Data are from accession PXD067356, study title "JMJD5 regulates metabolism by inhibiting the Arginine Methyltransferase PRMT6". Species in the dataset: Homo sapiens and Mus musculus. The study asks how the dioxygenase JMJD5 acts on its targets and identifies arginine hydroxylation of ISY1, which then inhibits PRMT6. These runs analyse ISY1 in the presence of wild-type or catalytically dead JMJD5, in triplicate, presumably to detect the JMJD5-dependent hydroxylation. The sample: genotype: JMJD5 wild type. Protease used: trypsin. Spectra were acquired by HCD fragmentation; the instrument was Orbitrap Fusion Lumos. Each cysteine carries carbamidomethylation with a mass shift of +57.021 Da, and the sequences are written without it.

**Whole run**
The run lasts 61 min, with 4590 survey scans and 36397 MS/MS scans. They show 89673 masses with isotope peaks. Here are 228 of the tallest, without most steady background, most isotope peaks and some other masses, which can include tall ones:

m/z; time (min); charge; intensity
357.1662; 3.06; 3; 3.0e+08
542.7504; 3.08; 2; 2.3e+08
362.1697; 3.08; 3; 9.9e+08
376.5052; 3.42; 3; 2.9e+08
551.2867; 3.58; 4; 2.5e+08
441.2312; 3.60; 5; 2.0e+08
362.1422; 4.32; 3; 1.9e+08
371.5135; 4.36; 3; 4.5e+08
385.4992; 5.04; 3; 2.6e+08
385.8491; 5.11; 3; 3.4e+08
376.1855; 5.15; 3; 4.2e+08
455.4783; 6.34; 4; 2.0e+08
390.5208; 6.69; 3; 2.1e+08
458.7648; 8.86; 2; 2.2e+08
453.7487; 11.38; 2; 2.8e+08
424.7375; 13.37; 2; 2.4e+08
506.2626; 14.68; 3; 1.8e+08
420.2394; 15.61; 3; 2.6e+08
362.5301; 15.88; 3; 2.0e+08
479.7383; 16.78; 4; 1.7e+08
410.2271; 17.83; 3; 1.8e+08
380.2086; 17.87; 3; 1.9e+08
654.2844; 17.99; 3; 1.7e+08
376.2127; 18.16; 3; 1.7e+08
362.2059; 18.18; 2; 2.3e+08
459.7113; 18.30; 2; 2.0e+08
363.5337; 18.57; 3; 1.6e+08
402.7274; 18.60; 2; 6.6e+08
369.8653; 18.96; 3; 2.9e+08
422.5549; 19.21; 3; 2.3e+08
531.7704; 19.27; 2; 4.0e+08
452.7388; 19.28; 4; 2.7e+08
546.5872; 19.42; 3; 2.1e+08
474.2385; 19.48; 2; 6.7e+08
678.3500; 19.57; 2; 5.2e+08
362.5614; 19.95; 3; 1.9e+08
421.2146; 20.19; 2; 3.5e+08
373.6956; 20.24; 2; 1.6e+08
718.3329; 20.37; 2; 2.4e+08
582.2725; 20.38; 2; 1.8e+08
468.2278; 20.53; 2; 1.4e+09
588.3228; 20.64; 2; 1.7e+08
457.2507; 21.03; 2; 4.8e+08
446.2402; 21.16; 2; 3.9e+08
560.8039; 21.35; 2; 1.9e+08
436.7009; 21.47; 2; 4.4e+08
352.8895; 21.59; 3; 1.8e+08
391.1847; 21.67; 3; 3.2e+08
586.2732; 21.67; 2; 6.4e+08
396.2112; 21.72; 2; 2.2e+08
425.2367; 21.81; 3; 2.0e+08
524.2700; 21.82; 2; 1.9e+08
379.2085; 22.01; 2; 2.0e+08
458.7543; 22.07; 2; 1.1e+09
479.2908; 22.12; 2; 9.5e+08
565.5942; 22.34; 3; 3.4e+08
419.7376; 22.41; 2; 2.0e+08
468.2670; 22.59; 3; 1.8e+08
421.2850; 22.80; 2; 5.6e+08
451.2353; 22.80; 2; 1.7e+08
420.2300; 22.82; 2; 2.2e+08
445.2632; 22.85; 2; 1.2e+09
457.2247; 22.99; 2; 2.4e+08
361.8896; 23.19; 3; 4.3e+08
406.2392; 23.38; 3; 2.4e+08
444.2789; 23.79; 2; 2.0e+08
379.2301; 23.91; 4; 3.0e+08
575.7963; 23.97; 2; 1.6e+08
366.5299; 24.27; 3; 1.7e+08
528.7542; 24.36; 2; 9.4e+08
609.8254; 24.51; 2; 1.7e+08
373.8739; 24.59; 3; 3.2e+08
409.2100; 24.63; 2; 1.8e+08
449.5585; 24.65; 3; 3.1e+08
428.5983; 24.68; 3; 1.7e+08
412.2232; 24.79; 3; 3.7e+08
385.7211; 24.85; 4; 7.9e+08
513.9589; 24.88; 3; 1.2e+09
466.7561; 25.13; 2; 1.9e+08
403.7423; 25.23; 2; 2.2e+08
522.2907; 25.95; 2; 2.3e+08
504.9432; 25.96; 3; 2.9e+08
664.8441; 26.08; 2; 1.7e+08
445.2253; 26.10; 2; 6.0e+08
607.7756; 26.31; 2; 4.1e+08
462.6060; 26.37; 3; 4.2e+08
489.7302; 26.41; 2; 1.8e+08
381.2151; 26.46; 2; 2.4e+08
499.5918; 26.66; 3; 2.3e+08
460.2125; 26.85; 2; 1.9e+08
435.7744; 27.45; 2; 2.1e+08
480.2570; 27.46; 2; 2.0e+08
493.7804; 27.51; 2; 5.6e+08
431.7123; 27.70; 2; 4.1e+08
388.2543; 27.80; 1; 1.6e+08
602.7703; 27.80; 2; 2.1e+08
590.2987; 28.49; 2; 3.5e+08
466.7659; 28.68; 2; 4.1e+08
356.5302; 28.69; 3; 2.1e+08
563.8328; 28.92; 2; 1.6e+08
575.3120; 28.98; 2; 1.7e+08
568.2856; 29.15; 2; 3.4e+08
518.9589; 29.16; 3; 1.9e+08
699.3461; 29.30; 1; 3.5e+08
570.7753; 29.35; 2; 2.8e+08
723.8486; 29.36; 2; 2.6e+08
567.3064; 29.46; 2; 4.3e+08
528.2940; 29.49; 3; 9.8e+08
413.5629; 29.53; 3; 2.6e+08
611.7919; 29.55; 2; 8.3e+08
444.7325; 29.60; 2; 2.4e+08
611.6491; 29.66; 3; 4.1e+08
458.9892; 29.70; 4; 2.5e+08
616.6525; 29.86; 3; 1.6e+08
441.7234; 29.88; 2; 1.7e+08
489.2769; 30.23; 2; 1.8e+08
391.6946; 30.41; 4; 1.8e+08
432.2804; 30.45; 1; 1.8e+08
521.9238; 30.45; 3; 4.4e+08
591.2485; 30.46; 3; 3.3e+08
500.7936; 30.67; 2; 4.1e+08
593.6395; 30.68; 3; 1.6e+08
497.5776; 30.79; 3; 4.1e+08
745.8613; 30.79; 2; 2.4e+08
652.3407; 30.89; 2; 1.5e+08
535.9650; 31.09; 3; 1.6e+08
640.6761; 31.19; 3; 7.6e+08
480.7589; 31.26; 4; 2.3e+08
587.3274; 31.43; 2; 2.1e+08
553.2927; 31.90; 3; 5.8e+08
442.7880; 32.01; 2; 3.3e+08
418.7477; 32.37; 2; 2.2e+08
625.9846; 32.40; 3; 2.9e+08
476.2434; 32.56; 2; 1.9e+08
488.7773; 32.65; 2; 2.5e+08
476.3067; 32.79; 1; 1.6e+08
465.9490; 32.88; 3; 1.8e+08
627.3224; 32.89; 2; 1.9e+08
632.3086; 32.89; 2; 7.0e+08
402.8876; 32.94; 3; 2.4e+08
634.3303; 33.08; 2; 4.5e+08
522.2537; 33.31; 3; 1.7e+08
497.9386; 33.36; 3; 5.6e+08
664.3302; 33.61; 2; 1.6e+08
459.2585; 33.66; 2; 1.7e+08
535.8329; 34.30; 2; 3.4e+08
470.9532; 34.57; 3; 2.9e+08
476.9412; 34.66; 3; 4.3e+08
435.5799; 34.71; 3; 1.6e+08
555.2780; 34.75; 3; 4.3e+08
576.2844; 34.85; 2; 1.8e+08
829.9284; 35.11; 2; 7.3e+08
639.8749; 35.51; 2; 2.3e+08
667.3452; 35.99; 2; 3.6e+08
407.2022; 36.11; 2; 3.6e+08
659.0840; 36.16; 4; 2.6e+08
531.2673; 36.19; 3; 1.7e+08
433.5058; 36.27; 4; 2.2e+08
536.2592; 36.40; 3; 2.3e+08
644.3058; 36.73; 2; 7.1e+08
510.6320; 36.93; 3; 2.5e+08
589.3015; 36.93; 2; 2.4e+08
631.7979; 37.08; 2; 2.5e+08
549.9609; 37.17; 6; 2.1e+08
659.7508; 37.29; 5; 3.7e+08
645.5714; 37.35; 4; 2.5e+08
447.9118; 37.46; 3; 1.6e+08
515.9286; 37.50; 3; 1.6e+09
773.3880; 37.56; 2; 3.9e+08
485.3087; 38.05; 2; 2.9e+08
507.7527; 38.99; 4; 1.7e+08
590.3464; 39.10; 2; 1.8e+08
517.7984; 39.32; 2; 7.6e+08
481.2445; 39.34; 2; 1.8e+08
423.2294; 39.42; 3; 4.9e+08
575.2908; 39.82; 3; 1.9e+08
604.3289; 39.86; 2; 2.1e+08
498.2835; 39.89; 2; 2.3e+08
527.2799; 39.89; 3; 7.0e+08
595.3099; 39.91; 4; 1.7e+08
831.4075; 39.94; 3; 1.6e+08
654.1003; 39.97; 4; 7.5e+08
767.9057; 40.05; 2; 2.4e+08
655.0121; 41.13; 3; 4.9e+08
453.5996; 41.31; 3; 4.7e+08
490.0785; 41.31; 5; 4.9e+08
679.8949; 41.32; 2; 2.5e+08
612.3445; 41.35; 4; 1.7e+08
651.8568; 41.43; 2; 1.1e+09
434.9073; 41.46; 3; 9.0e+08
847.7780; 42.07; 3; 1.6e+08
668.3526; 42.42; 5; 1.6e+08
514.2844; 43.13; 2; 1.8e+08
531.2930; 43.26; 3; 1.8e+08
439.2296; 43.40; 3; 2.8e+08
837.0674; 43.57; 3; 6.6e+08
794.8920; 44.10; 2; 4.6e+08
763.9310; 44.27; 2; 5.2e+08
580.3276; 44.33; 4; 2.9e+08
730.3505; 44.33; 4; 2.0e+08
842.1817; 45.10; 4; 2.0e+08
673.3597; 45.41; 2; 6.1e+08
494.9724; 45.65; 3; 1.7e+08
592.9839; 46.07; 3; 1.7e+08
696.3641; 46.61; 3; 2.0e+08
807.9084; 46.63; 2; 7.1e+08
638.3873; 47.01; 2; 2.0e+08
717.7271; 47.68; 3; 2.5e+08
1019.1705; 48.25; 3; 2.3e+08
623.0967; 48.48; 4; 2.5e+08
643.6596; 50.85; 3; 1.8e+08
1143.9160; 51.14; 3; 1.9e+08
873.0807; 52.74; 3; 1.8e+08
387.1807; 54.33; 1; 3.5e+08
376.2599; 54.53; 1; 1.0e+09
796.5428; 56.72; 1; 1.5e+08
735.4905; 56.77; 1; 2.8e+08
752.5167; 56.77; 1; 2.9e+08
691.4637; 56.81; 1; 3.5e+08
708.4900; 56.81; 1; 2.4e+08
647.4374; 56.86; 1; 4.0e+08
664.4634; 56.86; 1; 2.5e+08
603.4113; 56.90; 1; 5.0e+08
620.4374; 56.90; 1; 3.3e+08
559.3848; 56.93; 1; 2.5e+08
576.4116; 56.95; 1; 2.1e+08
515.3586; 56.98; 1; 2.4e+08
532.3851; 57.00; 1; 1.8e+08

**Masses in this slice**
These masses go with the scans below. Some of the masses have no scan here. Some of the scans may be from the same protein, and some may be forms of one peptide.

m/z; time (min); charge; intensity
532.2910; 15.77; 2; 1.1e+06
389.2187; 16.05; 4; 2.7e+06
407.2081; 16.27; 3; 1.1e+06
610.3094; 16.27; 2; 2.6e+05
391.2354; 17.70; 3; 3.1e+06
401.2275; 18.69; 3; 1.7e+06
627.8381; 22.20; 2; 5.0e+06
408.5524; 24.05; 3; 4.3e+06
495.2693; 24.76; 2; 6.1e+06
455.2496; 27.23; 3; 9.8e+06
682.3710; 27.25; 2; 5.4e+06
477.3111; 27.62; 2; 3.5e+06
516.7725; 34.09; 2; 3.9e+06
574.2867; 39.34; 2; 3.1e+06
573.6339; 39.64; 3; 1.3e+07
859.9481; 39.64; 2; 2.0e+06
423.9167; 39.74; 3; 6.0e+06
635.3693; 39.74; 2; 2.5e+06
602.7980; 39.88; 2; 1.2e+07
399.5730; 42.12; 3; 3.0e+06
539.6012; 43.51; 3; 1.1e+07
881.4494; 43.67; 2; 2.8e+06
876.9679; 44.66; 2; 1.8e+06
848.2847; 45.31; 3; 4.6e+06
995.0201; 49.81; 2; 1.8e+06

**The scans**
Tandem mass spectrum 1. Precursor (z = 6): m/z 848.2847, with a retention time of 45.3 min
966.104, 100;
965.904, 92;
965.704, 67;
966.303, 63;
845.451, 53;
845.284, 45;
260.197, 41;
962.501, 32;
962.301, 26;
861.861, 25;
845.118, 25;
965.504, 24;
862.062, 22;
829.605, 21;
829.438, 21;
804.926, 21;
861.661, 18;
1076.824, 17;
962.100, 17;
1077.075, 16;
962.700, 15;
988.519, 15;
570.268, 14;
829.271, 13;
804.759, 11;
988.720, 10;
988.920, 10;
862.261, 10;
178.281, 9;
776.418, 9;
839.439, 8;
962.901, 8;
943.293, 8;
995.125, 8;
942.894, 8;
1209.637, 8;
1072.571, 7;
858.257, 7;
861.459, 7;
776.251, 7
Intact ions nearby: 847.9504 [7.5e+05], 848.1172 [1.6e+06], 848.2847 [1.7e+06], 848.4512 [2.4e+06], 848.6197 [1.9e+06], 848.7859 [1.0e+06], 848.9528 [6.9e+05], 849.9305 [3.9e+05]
Match: not identified

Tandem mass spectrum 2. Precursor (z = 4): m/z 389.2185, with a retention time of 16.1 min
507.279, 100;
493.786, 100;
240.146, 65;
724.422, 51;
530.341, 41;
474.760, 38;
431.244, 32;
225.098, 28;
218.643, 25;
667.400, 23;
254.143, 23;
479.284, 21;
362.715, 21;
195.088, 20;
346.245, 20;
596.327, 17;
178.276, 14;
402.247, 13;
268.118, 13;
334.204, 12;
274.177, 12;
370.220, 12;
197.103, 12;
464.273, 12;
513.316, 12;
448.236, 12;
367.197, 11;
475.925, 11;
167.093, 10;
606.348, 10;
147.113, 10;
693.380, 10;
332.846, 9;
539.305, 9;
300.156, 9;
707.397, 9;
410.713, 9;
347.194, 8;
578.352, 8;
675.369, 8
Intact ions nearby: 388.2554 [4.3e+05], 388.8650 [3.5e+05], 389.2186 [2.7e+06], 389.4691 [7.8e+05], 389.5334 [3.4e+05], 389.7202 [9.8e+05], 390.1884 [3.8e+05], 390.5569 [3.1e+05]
Match: (+43.01)-LRGHVSHGHGRIGK
Estimated confidence: highly likely, 90%
Protein: Large ribosomal subunit protein uL15 (RPL27A, P46776)
Interpreted peaks: y_1 147.113, int GH-CO 167.093, int GH 195.088, int SH-CO 197.103, int SH 225.098, b_4 2+ 254.143, y_6 2+ 334.204, b_6 2+ 347.194, y_7 2+ 362.715, b_3 370.220, y_8 2+ 431.244, int HGRI 464.273, y_9 2+ 474.760, a_4 479.284, b_4 507.279, y_5-NH3 513.316, y_5 530.341, a_5 578.352, b_5 606.348, y_6 667.400, b_6-H2O 675.369, b_6 693.380, y_7-NH3 707.397, y_7 724.422

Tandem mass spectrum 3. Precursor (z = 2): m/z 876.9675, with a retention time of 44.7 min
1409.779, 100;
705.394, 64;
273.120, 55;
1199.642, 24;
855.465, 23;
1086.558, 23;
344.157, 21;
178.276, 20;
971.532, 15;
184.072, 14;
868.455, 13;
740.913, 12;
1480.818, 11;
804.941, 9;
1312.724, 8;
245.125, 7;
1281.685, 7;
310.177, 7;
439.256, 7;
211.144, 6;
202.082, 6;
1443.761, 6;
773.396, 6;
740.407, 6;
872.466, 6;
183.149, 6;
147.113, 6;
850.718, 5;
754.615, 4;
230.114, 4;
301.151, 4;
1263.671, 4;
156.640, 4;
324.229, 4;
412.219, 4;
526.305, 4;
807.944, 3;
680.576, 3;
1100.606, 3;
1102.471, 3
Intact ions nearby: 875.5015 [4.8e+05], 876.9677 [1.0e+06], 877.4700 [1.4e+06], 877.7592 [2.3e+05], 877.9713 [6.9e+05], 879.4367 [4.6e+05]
Match: (+43.01)-TGAAPIIDVVRSGYYK
Estimated confidence: highly likely, 90%
Protein: Large ribosomal subunit protein uL15 (RPL27A, P46776)
Interpreted peaks: y_1 147.113, int PI-CO 183.149, b_2-H2O 184.072, b_2 202.082, int PI 211.144, a_3 245.125, b_3 273.120, y_2 310.177, int PII 324.229, b_4 344.157, int PIID 439.256, y_12 2+ 705.394, y_13 2+ 740.913, y_6 773.396, y_15 2+ 804.941, precursor-NH3 2+ 868.455, y_7 872.466, y_8 971.532, y_9 1086.558, y_10 1199.642, b_13-NH3 1263.671, y_11 1312.724, y_12 1409.779, b_14 1443.761, y_13 1480.818

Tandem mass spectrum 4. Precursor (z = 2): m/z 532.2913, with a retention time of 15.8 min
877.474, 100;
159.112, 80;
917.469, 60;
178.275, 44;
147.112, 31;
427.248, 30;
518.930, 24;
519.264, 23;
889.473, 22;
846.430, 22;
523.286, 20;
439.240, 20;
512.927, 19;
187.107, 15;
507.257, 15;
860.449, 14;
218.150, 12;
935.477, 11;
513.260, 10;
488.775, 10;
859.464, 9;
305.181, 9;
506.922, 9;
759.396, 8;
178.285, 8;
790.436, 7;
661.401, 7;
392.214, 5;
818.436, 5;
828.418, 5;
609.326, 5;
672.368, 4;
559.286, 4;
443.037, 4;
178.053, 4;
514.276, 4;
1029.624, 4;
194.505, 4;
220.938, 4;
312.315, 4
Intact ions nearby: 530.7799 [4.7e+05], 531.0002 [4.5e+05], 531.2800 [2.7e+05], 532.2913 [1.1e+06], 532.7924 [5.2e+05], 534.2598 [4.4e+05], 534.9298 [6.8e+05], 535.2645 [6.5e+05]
Match: SVSERLSSAK
Estimated confidence: almost certain, 99%
Protein: RecQ-like DNA helicase BLM (BLM, P54132)
Interpreted peaks: y_1 147.112, a_2 159.112, b_2 187.107, y_2 218.150, y_3 305.181, y_4 392.214, y_8 2+ 439.240, y_9 2+ 488.775, precursor-H2O 2+ 523.286, b_5 559.286, y_6 661.401, b_6 672.368, b_7 759.396, y_7 790.436, a_8 818.436, b_8-H2O 828.418, b_8 846.430, y_8-H2O 859.464, y_8-NH3 860.449, y_8 877.474, a_9 889.473, b_9 917.469

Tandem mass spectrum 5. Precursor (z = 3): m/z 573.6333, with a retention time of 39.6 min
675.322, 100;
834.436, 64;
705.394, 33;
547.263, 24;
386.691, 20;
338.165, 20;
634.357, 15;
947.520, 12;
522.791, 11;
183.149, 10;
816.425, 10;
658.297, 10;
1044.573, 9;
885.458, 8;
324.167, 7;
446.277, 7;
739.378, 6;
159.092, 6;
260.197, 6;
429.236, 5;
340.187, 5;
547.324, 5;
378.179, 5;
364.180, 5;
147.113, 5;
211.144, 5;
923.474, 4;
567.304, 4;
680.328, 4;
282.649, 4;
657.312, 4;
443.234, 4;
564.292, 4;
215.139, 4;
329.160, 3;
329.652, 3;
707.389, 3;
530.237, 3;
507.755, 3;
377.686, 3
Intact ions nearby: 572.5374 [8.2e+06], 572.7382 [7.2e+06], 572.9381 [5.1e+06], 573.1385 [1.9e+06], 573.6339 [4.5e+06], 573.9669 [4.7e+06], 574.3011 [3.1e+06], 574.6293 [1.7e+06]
Match: QRFDQPLEASTWLK
Estimated confidence: almost certain, 99%
Protein: Small ribosomal subunit protein mS29 (DAP3, P51398)
Interpreted peaks: y_1 147.113, immonium W 159.092, int PL-CO 183.149, int PL 211.144, y_2 260.197, b_5-H2O 2+ 329.160, b_5-NH3 2+ 329.652, b_5 2+ 338.165, int PLE 340.187, b_6-H2O 2+ 377.686, b_6-NH3 2+ 378.179, b_6 2+ 386.691, b_7 2+ 443.234, y_3 446.277, b_8 2+ 507.755, y_9 2+ 522.791, b_4-NH3 530.237, b_4 547.263, y_4 547.324, y_5 634.357, b_5-H2O 657.312, b_5-NH3 658.297, b_5 675.322, y_6 705.394, y_7-H2O 816.425, y_7 834.436, b_7 885.458, y_8 947.520, y_9 1044.573

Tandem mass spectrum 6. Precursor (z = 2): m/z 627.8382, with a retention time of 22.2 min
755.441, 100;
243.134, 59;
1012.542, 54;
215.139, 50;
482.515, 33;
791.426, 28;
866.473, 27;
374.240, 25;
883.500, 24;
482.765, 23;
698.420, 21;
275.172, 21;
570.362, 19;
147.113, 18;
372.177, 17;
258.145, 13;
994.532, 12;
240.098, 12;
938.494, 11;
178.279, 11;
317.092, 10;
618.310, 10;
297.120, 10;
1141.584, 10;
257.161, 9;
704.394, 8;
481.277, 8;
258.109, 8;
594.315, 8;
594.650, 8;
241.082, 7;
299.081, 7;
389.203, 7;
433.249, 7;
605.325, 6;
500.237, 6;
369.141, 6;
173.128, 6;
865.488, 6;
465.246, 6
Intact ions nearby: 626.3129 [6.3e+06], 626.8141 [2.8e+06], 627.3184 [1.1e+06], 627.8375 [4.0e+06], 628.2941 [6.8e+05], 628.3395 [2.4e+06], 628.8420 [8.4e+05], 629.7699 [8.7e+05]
Match: LEEQGAGPVVQK
Estimated confidence: almost certain, 99%
Protein: Potassium channel tetramerisation domain containing 1 (Kctd1, E9Q6T9, Mus musculus)
Interpreted peaks: y_1 147.113, a_2 215.139, int EQ-H2O 240.098, b_2 243.134, y_2-H2O 257.161, int EQ 258.109, y_2-NH3 258.145, y_2 275.172, b_3 372.177, y_3 374.240, b_4 500.237, y_5 570.362, y_7 698.420, y_8 755.441, y_9-NH3 866.473, y_9 883.500, y_10-H2O 994.532, y_10 1012.542, y_11 1141.584

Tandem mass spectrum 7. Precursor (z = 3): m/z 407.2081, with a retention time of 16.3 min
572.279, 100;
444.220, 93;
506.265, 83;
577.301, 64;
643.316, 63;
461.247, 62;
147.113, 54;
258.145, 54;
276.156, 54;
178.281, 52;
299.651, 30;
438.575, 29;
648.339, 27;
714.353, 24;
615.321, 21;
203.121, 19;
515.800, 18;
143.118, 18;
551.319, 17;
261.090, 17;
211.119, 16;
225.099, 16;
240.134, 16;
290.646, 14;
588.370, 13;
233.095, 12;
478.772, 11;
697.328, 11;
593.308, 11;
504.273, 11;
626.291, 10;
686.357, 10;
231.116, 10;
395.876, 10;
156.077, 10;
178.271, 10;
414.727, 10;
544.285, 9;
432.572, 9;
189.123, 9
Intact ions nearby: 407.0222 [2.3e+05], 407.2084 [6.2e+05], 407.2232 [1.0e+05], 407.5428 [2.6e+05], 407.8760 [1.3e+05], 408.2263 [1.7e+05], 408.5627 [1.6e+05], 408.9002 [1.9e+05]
Match: ARTDQAAVMEK
Estimated confidence: almost certain, 99%
Protein: Inactive tyrosine-protein kinase PEAK1 (PEAK1, Q9H792)
Interpreted peaks: y_1 147.113, int VM-CO 203.121, b_2-NH3 211.119, int VM 231.116, int ME-CO 233.095, y_2-H2O 258.145, int ME 261.090, y_2 276.156, b_4 444.220, y_4 506.265, a_5 544.285, b_5 572.279, y_5 577.301, a_6 615.321, b_6-NH3 626.291, b_6 643.316, y_6 648.339, a_7 686.357, b_7-NH3 697.328, b_7 714.353

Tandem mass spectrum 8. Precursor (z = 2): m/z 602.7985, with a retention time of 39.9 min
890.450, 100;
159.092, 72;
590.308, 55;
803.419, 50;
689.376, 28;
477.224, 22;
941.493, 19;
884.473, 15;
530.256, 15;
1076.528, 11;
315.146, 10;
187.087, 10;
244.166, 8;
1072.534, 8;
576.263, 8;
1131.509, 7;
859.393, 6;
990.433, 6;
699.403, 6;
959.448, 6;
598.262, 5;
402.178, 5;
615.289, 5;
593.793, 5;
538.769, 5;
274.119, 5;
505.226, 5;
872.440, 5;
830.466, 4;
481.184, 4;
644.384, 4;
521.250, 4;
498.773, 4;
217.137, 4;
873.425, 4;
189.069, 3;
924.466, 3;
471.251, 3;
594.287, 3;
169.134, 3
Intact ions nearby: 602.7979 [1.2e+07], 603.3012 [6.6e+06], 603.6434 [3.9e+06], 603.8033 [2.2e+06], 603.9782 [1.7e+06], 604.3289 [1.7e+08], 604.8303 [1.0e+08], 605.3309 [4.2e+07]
Match: GAWSNVLRGMGG
Estimated confidence: almost certain, 99%
Protein: ADP/ATP translocase 2 (SLC25A5, P05141) (or a close relative)
Interpreted peaks: immonium W 159.092, int GM 189.069, int WS 274.119, b_3 315.146, b_4 402.178, b_9 2+ 471.251, y_5 477.224, y_10-NH3 2+ 530.256, y_10 2+ 538.769, y_6 590.308, precursor-H2O 2+ 593.793, precursor-NH3 2+ 594.287, b_6-NH3 598.262, b_6 615.289, y_7 689.376, y_8 803.419, y_9-H2O 872.440, y_9-NH3 873.425, b_8 884.473, y_9 890.450, b_9-NH3 924.466, b_9 941.493, b_10 1072.534, y_10 1076.528

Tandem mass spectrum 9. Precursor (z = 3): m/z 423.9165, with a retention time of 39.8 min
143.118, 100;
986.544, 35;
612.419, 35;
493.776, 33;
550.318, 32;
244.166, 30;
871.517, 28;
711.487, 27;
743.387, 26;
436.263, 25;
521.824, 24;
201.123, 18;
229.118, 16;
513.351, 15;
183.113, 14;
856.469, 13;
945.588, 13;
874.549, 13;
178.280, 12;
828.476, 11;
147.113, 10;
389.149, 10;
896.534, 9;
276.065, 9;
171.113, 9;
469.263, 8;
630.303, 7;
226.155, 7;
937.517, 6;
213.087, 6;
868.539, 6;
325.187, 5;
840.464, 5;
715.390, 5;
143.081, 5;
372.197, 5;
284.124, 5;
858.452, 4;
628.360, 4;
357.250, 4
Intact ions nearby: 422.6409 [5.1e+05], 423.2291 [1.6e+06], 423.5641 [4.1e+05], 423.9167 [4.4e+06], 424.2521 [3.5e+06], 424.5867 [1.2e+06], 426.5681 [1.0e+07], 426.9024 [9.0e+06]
Match: GIIDCVVRIPK
Estimated confidence: almost certain, 99%
Protein: ADP/ATP translocase 2 (SLC25A5, P05141) (or a close relative)
Interpreted peaks: a_2 143.118, y_1 147.113, b_2 171.113, int ID-CO 201.123, y_2-H2O 226.155, int ID 229.118, y_2 244.166, int DC 276.065, y_3 357.250, int IDC 389.149, y_7 2+ 436.263, y_8 2+ 493.776, y_4 513.351, y_9 2+ 550.318, y_5 612.419, y_6 711.487, y_7 871.517, y_8 986.544

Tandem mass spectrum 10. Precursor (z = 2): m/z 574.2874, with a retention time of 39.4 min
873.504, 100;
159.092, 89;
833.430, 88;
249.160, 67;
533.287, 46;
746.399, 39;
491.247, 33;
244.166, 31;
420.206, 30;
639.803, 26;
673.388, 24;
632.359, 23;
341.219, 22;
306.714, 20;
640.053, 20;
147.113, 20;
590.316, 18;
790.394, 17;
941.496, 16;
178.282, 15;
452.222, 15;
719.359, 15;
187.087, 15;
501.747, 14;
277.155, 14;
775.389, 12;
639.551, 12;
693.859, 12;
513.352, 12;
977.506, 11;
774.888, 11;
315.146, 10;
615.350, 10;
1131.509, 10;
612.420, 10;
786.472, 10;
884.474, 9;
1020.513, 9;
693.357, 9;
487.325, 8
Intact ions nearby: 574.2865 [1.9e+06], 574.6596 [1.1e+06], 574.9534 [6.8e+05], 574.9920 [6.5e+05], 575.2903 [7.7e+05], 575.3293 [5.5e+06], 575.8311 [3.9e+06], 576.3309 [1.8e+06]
Against scan 8, the neutral mass is about 57.02 Da lighter. Shared peaks include scan 8's b_3, b_8 and b_9. Moved by the same mass: scan 8's y_5 to 420.206 (y_4 here), y_6 to 533.287 (y_5 here), y_7 to 632.359 (y_6 here), y_8 to 746.399 (y_7 here), y_9 to 833.430 (y_8 here).
Match: GAWSNVLRGMG
Estimated confidence: almost certain, 99%
Protein: ADP/ATP translocase 2 (SLC25A5, P05141) (or a close relative)
Interpreted peaks: immonium W 159.092, b_3 315.146, y_4 420.206, y_9-NH3 2+ 501.747, y_5 533.287, y_6 632.359, y_7 746.399, y_8 833.430, b_8 884.474, b_9 941.496

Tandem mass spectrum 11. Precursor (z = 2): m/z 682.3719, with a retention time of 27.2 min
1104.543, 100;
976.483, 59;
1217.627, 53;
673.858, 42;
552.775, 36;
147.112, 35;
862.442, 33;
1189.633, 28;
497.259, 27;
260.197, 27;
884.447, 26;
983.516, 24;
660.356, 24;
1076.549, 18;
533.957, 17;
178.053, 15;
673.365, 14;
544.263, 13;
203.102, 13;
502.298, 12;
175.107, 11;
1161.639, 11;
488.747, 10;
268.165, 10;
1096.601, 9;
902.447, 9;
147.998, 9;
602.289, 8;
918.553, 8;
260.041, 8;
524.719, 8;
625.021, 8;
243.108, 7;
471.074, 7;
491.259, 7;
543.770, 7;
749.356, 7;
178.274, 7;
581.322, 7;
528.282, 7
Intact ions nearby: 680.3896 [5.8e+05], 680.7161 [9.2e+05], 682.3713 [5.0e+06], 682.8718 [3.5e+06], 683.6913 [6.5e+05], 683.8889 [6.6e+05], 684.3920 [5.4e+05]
Match: TTNERFLNQIK
Estimated confidence: almost certain, 99%
Protein: Small ribosomal subunit protein mS29 (DAP3, P51398)
Interpreted peaks: y_1 147.112, a_2 175.107, b_2 203.102, int NQ 243.108, y_2 260.197, b_8 2+ 488.747, y_4 502.298, b_9-H2O 2+ 543.770, b_9-NH3 2+ 544.263, b_9 2+ 552.775, y_9 2+ 581.322, b_5 602.289, precursor-H2O 2+ 673.365, precursor-NH3 2+ 673.858, b_6 749.356, b_7 862.442, y_7 918.553, b_8 976.483, a_9 1076.549, b_9 1104.543, y_9 1161.639, a_10 1189.633, b_10 1217.627

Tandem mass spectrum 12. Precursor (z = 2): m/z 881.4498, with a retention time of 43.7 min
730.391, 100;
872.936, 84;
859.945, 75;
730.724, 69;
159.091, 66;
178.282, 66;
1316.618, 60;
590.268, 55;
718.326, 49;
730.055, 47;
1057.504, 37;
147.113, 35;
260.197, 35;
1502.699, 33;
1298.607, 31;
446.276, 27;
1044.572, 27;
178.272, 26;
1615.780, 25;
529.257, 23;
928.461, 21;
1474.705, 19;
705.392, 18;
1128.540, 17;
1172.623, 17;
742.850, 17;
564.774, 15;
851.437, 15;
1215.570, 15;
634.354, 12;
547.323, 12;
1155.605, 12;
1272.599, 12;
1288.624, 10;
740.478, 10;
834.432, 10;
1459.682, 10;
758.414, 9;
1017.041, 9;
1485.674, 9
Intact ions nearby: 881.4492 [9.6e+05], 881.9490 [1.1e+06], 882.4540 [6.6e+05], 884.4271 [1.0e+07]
Compared with scan 5, this peptide measures about 43.01 Da heavier. Shared peaks include that scan's y_1, y_2, y_3, y_4, y_5, y_6, y_7 and y_9. Shifted by that mass, divided by the ion's charge: that scan's b_4 to 590.268, b_5 to 718.326, b_7 to 928.461, b_8 2+ to 529.257.
Match: (+43.01)-QRFDQPLEASTWLK
Estimated confidence: more likely than not, 75%
Protein: Small ribosomal subunit protein mS29 (DAP3, P51398), if the peptide is right
Interpreted peaks: y_1 147.113, immonium W 159.091, y_2 260.197, y_3 446.276, b_8 2+ 529.257, y_4 547.323, b_9 2+ 564.774, b_4 590.268, y_5 634.354, y_6 705.392, b_5 718.326, b_12-H2O 2+ 742.850, y_7 834.432, precursor-NH3 2+ 872.936, b_7 928.461, y_9 1044.572, b_8 1057.504, b_9 1128.540, y_10-NH3 1155.605, y_10 1172.623, b_10 1215.570, a_11 1288.624, b_11-H2O 1298.607, b_11 1316.618, a_12 1474.705, b_12-NH3 1485.674, b_12 1502.699, b_13 1615.780

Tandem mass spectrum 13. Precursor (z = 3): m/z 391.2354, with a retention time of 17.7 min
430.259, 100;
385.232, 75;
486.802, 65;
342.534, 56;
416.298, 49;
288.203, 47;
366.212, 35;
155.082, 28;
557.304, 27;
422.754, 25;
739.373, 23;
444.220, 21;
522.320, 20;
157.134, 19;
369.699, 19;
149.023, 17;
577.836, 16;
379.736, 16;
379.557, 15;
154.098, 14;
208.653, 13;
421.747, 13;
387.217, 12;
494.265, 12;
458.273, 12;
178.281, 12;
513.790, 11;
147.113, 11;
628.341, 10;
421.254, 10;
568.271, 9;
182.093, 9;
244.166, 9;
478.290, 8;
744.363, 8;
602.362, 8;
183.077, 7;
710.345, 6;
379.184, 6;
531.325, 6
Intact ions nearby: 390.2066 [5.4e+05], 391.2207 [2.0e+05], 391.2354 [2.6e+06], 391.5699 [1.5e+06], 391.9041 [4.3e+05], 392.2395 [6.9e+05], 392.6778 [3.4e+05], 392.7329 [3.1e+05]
Match: QAITRADLRK
Estimated confidence: almost certain, 99%
Protein: Potassium channel tetramerisation domain containing 1 (Kctd1, E9Q6T9, Mus musculus)
Interpreted peaks: y_1 147.113, b_2-H2O 182.093, b_2-NH3 183.077, y_3 2+ 208.653, b_7-H2O 2+ 369.699, y_6 2+ 379.736, precursor-H2O 3+ 385.232, y_3 416.298, y_7-H2O 2+ 421.254, y_7-NH3 2+ 421.747, y_7 2+ 430.259, int TRAD 444.220, y_8-NH3 2+ 478.290, y_8 2+ 486.802, y_9 2+ 522.320, y_4 531.325, y_5 602.362, b_7-NH3 739.373

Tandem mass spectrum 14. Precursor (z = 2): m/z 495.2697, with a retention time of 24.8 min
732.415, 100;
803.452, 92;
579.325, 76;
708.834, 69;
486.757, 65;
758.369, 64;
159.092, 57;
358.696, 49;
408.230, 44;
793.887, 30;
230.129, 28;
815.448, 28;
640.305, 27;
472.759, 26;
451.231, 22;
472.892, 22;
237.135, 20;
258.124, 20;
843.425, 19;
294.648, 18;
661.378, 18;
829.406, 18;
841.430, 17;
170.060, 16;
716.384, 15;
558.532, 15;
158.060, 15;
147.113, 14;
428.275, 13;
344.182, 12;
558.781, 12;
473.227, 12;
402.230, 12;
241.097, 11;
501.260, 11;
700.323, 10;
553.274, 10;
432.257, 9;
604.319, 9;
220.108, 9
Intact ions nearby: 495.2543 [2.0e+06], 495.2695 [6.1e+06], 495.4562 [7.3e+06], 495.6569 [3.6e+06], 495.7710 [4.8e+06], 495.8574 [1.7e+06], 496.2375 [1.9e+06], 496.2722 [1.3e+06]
Match: WAATRWAK
Estimated confidence: almost certain, 99%
Protein: Large ribosomal subunit protein eL14 (RPL14, P50914)
Interpreted peaks: y_1 147.113, immonium W 159.092, a_2 230.129, b_2 258.124, y_7 2+ 402.230, precursor-NH3 2+ 486.757, y_5 661.378, y_6 732.415, y_7 803.452, b_7 843.425

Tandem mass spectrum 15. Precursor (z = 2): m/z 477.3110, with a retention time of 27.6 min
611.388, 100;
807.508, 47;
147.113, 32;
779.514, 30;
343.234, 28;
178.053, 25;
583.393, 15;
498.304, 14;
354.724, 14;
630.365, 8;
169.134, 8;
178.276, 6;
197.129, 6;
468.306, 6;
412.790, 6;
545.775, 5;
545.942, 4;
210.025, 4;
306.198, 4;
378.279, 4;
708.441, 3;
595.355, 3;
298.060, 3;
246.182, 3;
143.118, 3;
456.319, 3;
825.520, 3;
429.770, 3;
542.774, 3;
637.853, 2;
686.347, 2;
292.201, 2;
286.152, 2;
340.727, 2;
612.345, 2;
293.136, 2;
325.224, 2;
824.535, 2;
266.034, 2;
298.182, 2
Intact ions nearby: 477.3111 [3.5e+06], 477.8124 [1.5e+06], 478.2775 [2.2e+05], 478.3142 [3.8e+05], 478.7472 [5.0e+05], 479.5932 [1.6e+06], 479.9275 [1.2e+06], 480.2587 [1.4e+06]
Match: ERVLIPVK
Estimated confidence: almost certain, 99%
Protein: KH domain-containing, RNA-binding, signal transduction-associated protein 1 (KHDRBS1, Q07666) (or a close relative)
Interpreted peaks: y_1 147.113, int PV-CO 169.134, int PV 197.129, y_2 246.182, b_2 286.152, b_5 2+ 306.198, y_3-H2O 325.224, y_3 343.234, b_6 2+ 354.724, y_7 2+ 412.790, y_4 456.319, precursor-H2O 2+ 468.306, b_4 498.304, a_5 583.393, b_5 611.388, b_6 708.441, a_7 779.514, b_7 807.508

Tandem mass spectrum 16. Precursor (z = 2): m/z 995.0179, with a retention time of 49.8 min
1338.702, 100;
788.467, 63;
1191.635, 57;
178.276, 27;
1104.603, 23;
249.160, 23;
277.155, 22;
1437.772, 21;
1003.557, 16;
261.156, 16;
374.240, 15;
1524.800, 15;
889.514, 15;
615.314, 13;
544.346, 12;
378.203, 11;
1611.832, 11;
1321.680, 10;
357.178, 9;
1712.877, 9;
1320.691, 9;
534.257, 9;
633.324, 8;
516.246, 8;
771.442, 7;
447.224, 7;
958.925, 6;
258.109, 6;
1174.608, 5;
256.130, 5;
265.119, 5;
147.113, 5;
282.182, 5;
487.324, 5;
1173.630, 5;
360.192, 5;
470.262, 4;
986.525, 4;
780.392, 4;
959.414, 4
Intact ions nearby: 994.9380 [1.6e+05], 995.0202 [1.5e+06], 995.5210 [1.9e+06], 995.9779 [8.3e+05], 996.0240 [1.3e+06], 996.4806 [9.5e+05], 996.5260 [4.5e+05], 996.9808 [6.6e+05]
Match: LYTSSVFSTNTPFGLLNK
Estimated confidence: almost certain, 99%
Protein: Potassium channel tetramerisation domain containing 1 (Kctd1, E9Q6T9, Mus musculus)
Interpreted peaks: y_1 147.113, a_2 249.160, y_2 261.156, int YT 265.119, b_2 277.155, b_3-H2O 360.192, y_3 374.240, b_3 378.203, b_4-H2O 447.224, y_4 487.324, b_5-H2O 534.257, y_5 544.346, b_6-H2O 633.324, y_7-NH3 771.442, b_7-H2O 780.392, y_7 788.467, y_8 889.514, y_9 1003.557, y_10 1104.603, y_11-H2O 1173.630, y_11-NH3 1174.608, y_11 1191.635, y_12-H2O 1320.691, y_12-NH3 1321.680, y_12 1338.702, y_13 1437.772, y_14 1524.800, y_15 1611.832, y_16 1712.877

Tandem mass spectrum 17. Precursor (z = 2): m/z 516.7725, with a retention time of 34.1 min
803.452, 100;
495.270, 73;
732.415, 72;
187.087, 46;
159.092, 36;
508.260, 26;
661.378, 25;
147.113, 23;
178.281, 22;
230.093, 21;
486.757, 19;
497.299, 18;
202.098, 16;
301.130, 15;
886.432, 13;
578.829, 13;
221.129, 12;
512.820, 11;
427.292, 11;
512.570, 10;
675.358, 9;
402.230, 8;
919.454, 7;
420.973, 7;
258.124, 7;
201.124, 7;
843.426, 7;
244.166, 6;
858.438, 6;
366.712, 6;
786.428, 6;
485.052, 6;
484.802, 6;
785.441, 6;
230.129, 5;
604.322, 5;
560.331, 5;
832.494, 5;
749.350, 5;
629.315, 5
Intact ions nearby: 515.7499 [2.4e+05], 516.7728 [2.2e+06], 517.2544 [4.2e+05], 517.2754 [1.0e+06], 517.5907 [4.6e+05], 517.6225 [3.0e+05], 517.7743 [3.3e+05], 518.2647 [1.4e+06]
Relative to scan 14, the neutral mass is about 43.01 Da heavier. Shared peaks include that scan's y_1, y_5, y_6, y_7 and y_7 2+. Moved by the same mass: that scan's b_2 to 301.130, b_7 to 886.432.
Match: (+43.01)-WAATRWAK
Estimated confidence: highly likely, 85%
Protein: Large ribosomal subunit protein eL14 (RPL14, P50914)
Interpreted peaks: y_1 147.113, immonium W 159.092, y_2-NH3 201.124, a_1 202.098, b_1 230.093, int WA-CO 230.129, int WA 258.124, b_2 301.130, y_6 2+ 366.712, y_7 2+ 402.230, precursor-NH3 2+ 508.260, y_4 560.331, b_5 629.315, y_5 661.378, y_6 732.415, y_7-H2O 785.441, y_7-NH3 786.428, y_7 803.452, a_7 858.438, b_7 886.432

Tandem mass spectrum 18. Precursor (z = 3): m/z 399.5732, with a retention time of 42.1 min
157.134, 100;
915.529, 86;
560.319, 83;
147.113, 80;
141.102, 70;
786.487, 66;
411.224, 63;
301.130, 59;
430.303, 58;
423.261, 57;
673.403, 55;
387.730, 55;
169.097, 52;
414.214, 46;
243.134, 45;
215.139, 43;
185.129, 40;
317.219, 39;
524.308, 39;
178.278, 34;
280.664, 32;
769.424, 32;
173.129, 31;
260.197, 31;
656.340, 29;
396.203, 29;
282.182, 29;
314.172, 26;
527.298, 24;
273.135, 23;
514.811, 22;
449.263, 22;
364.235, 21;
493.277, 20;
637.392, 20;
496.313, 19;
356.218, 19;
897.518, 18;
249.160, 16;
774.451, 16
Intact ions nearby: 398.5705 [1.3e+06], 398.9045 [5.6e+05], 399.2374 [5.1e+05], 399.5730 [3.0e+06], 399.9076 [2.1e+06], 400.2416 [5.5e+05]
Match: PALELLHYLK
Estimated confidence: almost certain, 99%
Protein: Small ribosomal subunit protein mS29 (DAP3, P51398)
Interpreted peaks: a_2 141.102, y_1 147.113, int AL-CO 157.134, b_2 169.097, int AL 185.129, int LE-CO 215.139, int LE 243.134, y_2 260.197, int HY-CO 273.135, y_4 2+ 280.664, b_3 282.182, int HY 301.130, int ALE 314.172, int LEL 356.218, int LLH 364.235, b_7 2+ 387.730, b_4 411.224, int LHY 414.214, y_3 423.261, y_7-H2O 2+ 449.263, int ELLH 493.277, a_5 496.313, y_8 2+ 514.811, b_5 524.308, int LLHY 527.298, y_4 560.319, b_6 637.392, y_5 673.403, b_7 774.451, y_6 786.487, y_7-H2O 897.518, y_7 915.529

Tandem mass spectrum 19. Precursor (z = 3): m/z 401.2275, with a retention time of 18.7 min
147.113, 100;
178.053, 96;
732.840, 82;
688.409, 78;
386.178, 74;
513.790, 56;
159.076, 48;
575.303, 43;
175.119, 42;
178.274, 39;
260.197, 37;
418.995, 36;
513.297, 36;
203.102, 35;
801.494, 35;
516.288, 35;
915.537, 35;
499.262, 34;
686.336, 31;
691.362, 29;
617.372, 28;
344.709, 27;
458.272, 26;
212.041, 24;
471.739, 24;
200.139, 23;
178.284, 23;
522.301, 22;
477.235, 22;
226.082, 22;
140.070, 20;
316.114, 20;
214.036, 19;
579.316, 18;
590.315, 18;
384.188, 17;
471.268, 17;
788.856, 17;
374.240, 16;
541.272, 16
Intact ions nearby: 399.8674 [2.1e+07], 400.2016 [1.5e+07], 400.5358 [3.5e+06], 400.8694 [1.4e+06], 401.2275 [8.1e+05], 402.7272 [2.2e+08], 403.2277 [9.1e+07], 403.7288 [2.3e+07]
Match: SAQNLASRNLK
Estimated confidence: almost certain, 99%
Protein: RecQ-like DNA helicase BLM (BLM, P54132)
Interpreted peaks: y_1 147.113, b_2 159.076, y_2 260.197, y_6 2+ 344.709, y_3 374.240, y_8 2+ 458.272, int SRNL 471.268, b_9 2+ 471.739, y_9-H2O 2+ 513.297, y_9-NH3 2+ 513.790, y_9 2+ 522.301, y_5 617.372, y_6 688.409, y_7 801.494, y_8 915.537

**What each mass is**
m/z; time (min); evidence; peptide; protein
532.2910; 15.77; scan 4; SVSERLSSAK; BLM
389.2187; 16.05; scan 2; (+43.01)-LRGHVSHGHGRIGK; RPL27A
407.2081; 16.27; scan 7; ARTDQAAVMEK; PEAK1
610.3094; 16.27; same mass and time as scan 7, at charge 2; ARTDQAAVMEK; PEAK1
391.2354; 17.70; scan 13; QAITRADLRK; Kctd1
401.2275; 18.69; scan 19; SAQNLASRNLK; BLM
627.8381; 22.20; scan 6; LEEQGAGPVVQK; Kctd1
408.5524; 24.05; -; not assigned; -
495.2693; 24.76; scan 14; WAATRWAK; RPL14
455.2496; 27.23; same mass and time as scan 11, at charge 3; TTNERFLNQIK; DAP3
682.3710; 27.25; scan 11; TTNERFLNQIK; DAP3
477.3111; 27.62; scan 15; ERVLIPVK; KHDRBS1 (or a close relative)
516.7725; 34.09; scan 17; (+43.01)-WAATRWAK; RPL14
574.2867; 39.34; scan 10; GAWSNVLRGMG; SLC25A5 (or a close relative)
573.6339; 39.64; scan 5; QRFDQPLEASTWLK; DAP3
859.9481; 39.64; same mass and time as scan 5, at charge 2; QRFDQPLEASTWLK; DAP3
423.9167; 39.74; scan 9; GIIDCVVRIPK; SLC25A5 (or a close relative)
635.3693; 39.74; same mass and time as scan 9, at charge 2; GIIDCVVRIPK; SLC25A5 (or a close relative)
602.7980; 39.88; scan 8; GAWSNVLRGMGG; SLC25A5 (or a close relative)
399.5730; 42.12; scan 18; PALELLHYLK; DAP3
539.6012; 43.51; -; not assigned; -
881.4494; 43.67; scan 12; (+43.01)-QRFDQPLEASTWLK (uncertain); DAP3, if the peptide is right
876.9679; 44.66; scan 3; (+43.01)-TGAAPIIDVVRSGYYK; RPL27A
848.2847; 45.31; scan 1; not assigned; -
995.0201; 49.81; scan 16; LYTSSVFSTNTPFGLLNK; Kctd1

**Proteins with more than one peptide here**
- Scans 2 and 3: 2 peptides of Large ribosomal subunit protein uL15 (RPL27A, P46776). These scans cover residues 11-24 and 95-110 of its 148 residues.
- Scans 4 and 19: 2 peptides of RecQ-like DNA helicase BLM (BLM, P54132). These scans cover residues 595-604 and 630-640 of its 1417 residues.
- Scans 5, 11 and 18: 3 peptides of Small ribosomal subunit protein mS29 (DAP3, P51398). These scans cover residues 104-113, 176-189 and 193-203 of its 398 residues. Scan 12 may belong here too.
- Scans 6, 13 and 16: 3 peptides of Potassium channel tetramerisation domain containing 1 (Kctd1, E9Q6T9, Mus musculus). These scans cover residues 265-304 of its 861 residues.
- Scans 8, 9 and 10: 3 peptides of ADP/ATP translocase 2 (SLC25A5, P05141). These scans cover residues 53-63 and 273-284 of its 298 residues. Each could also come from a close relative.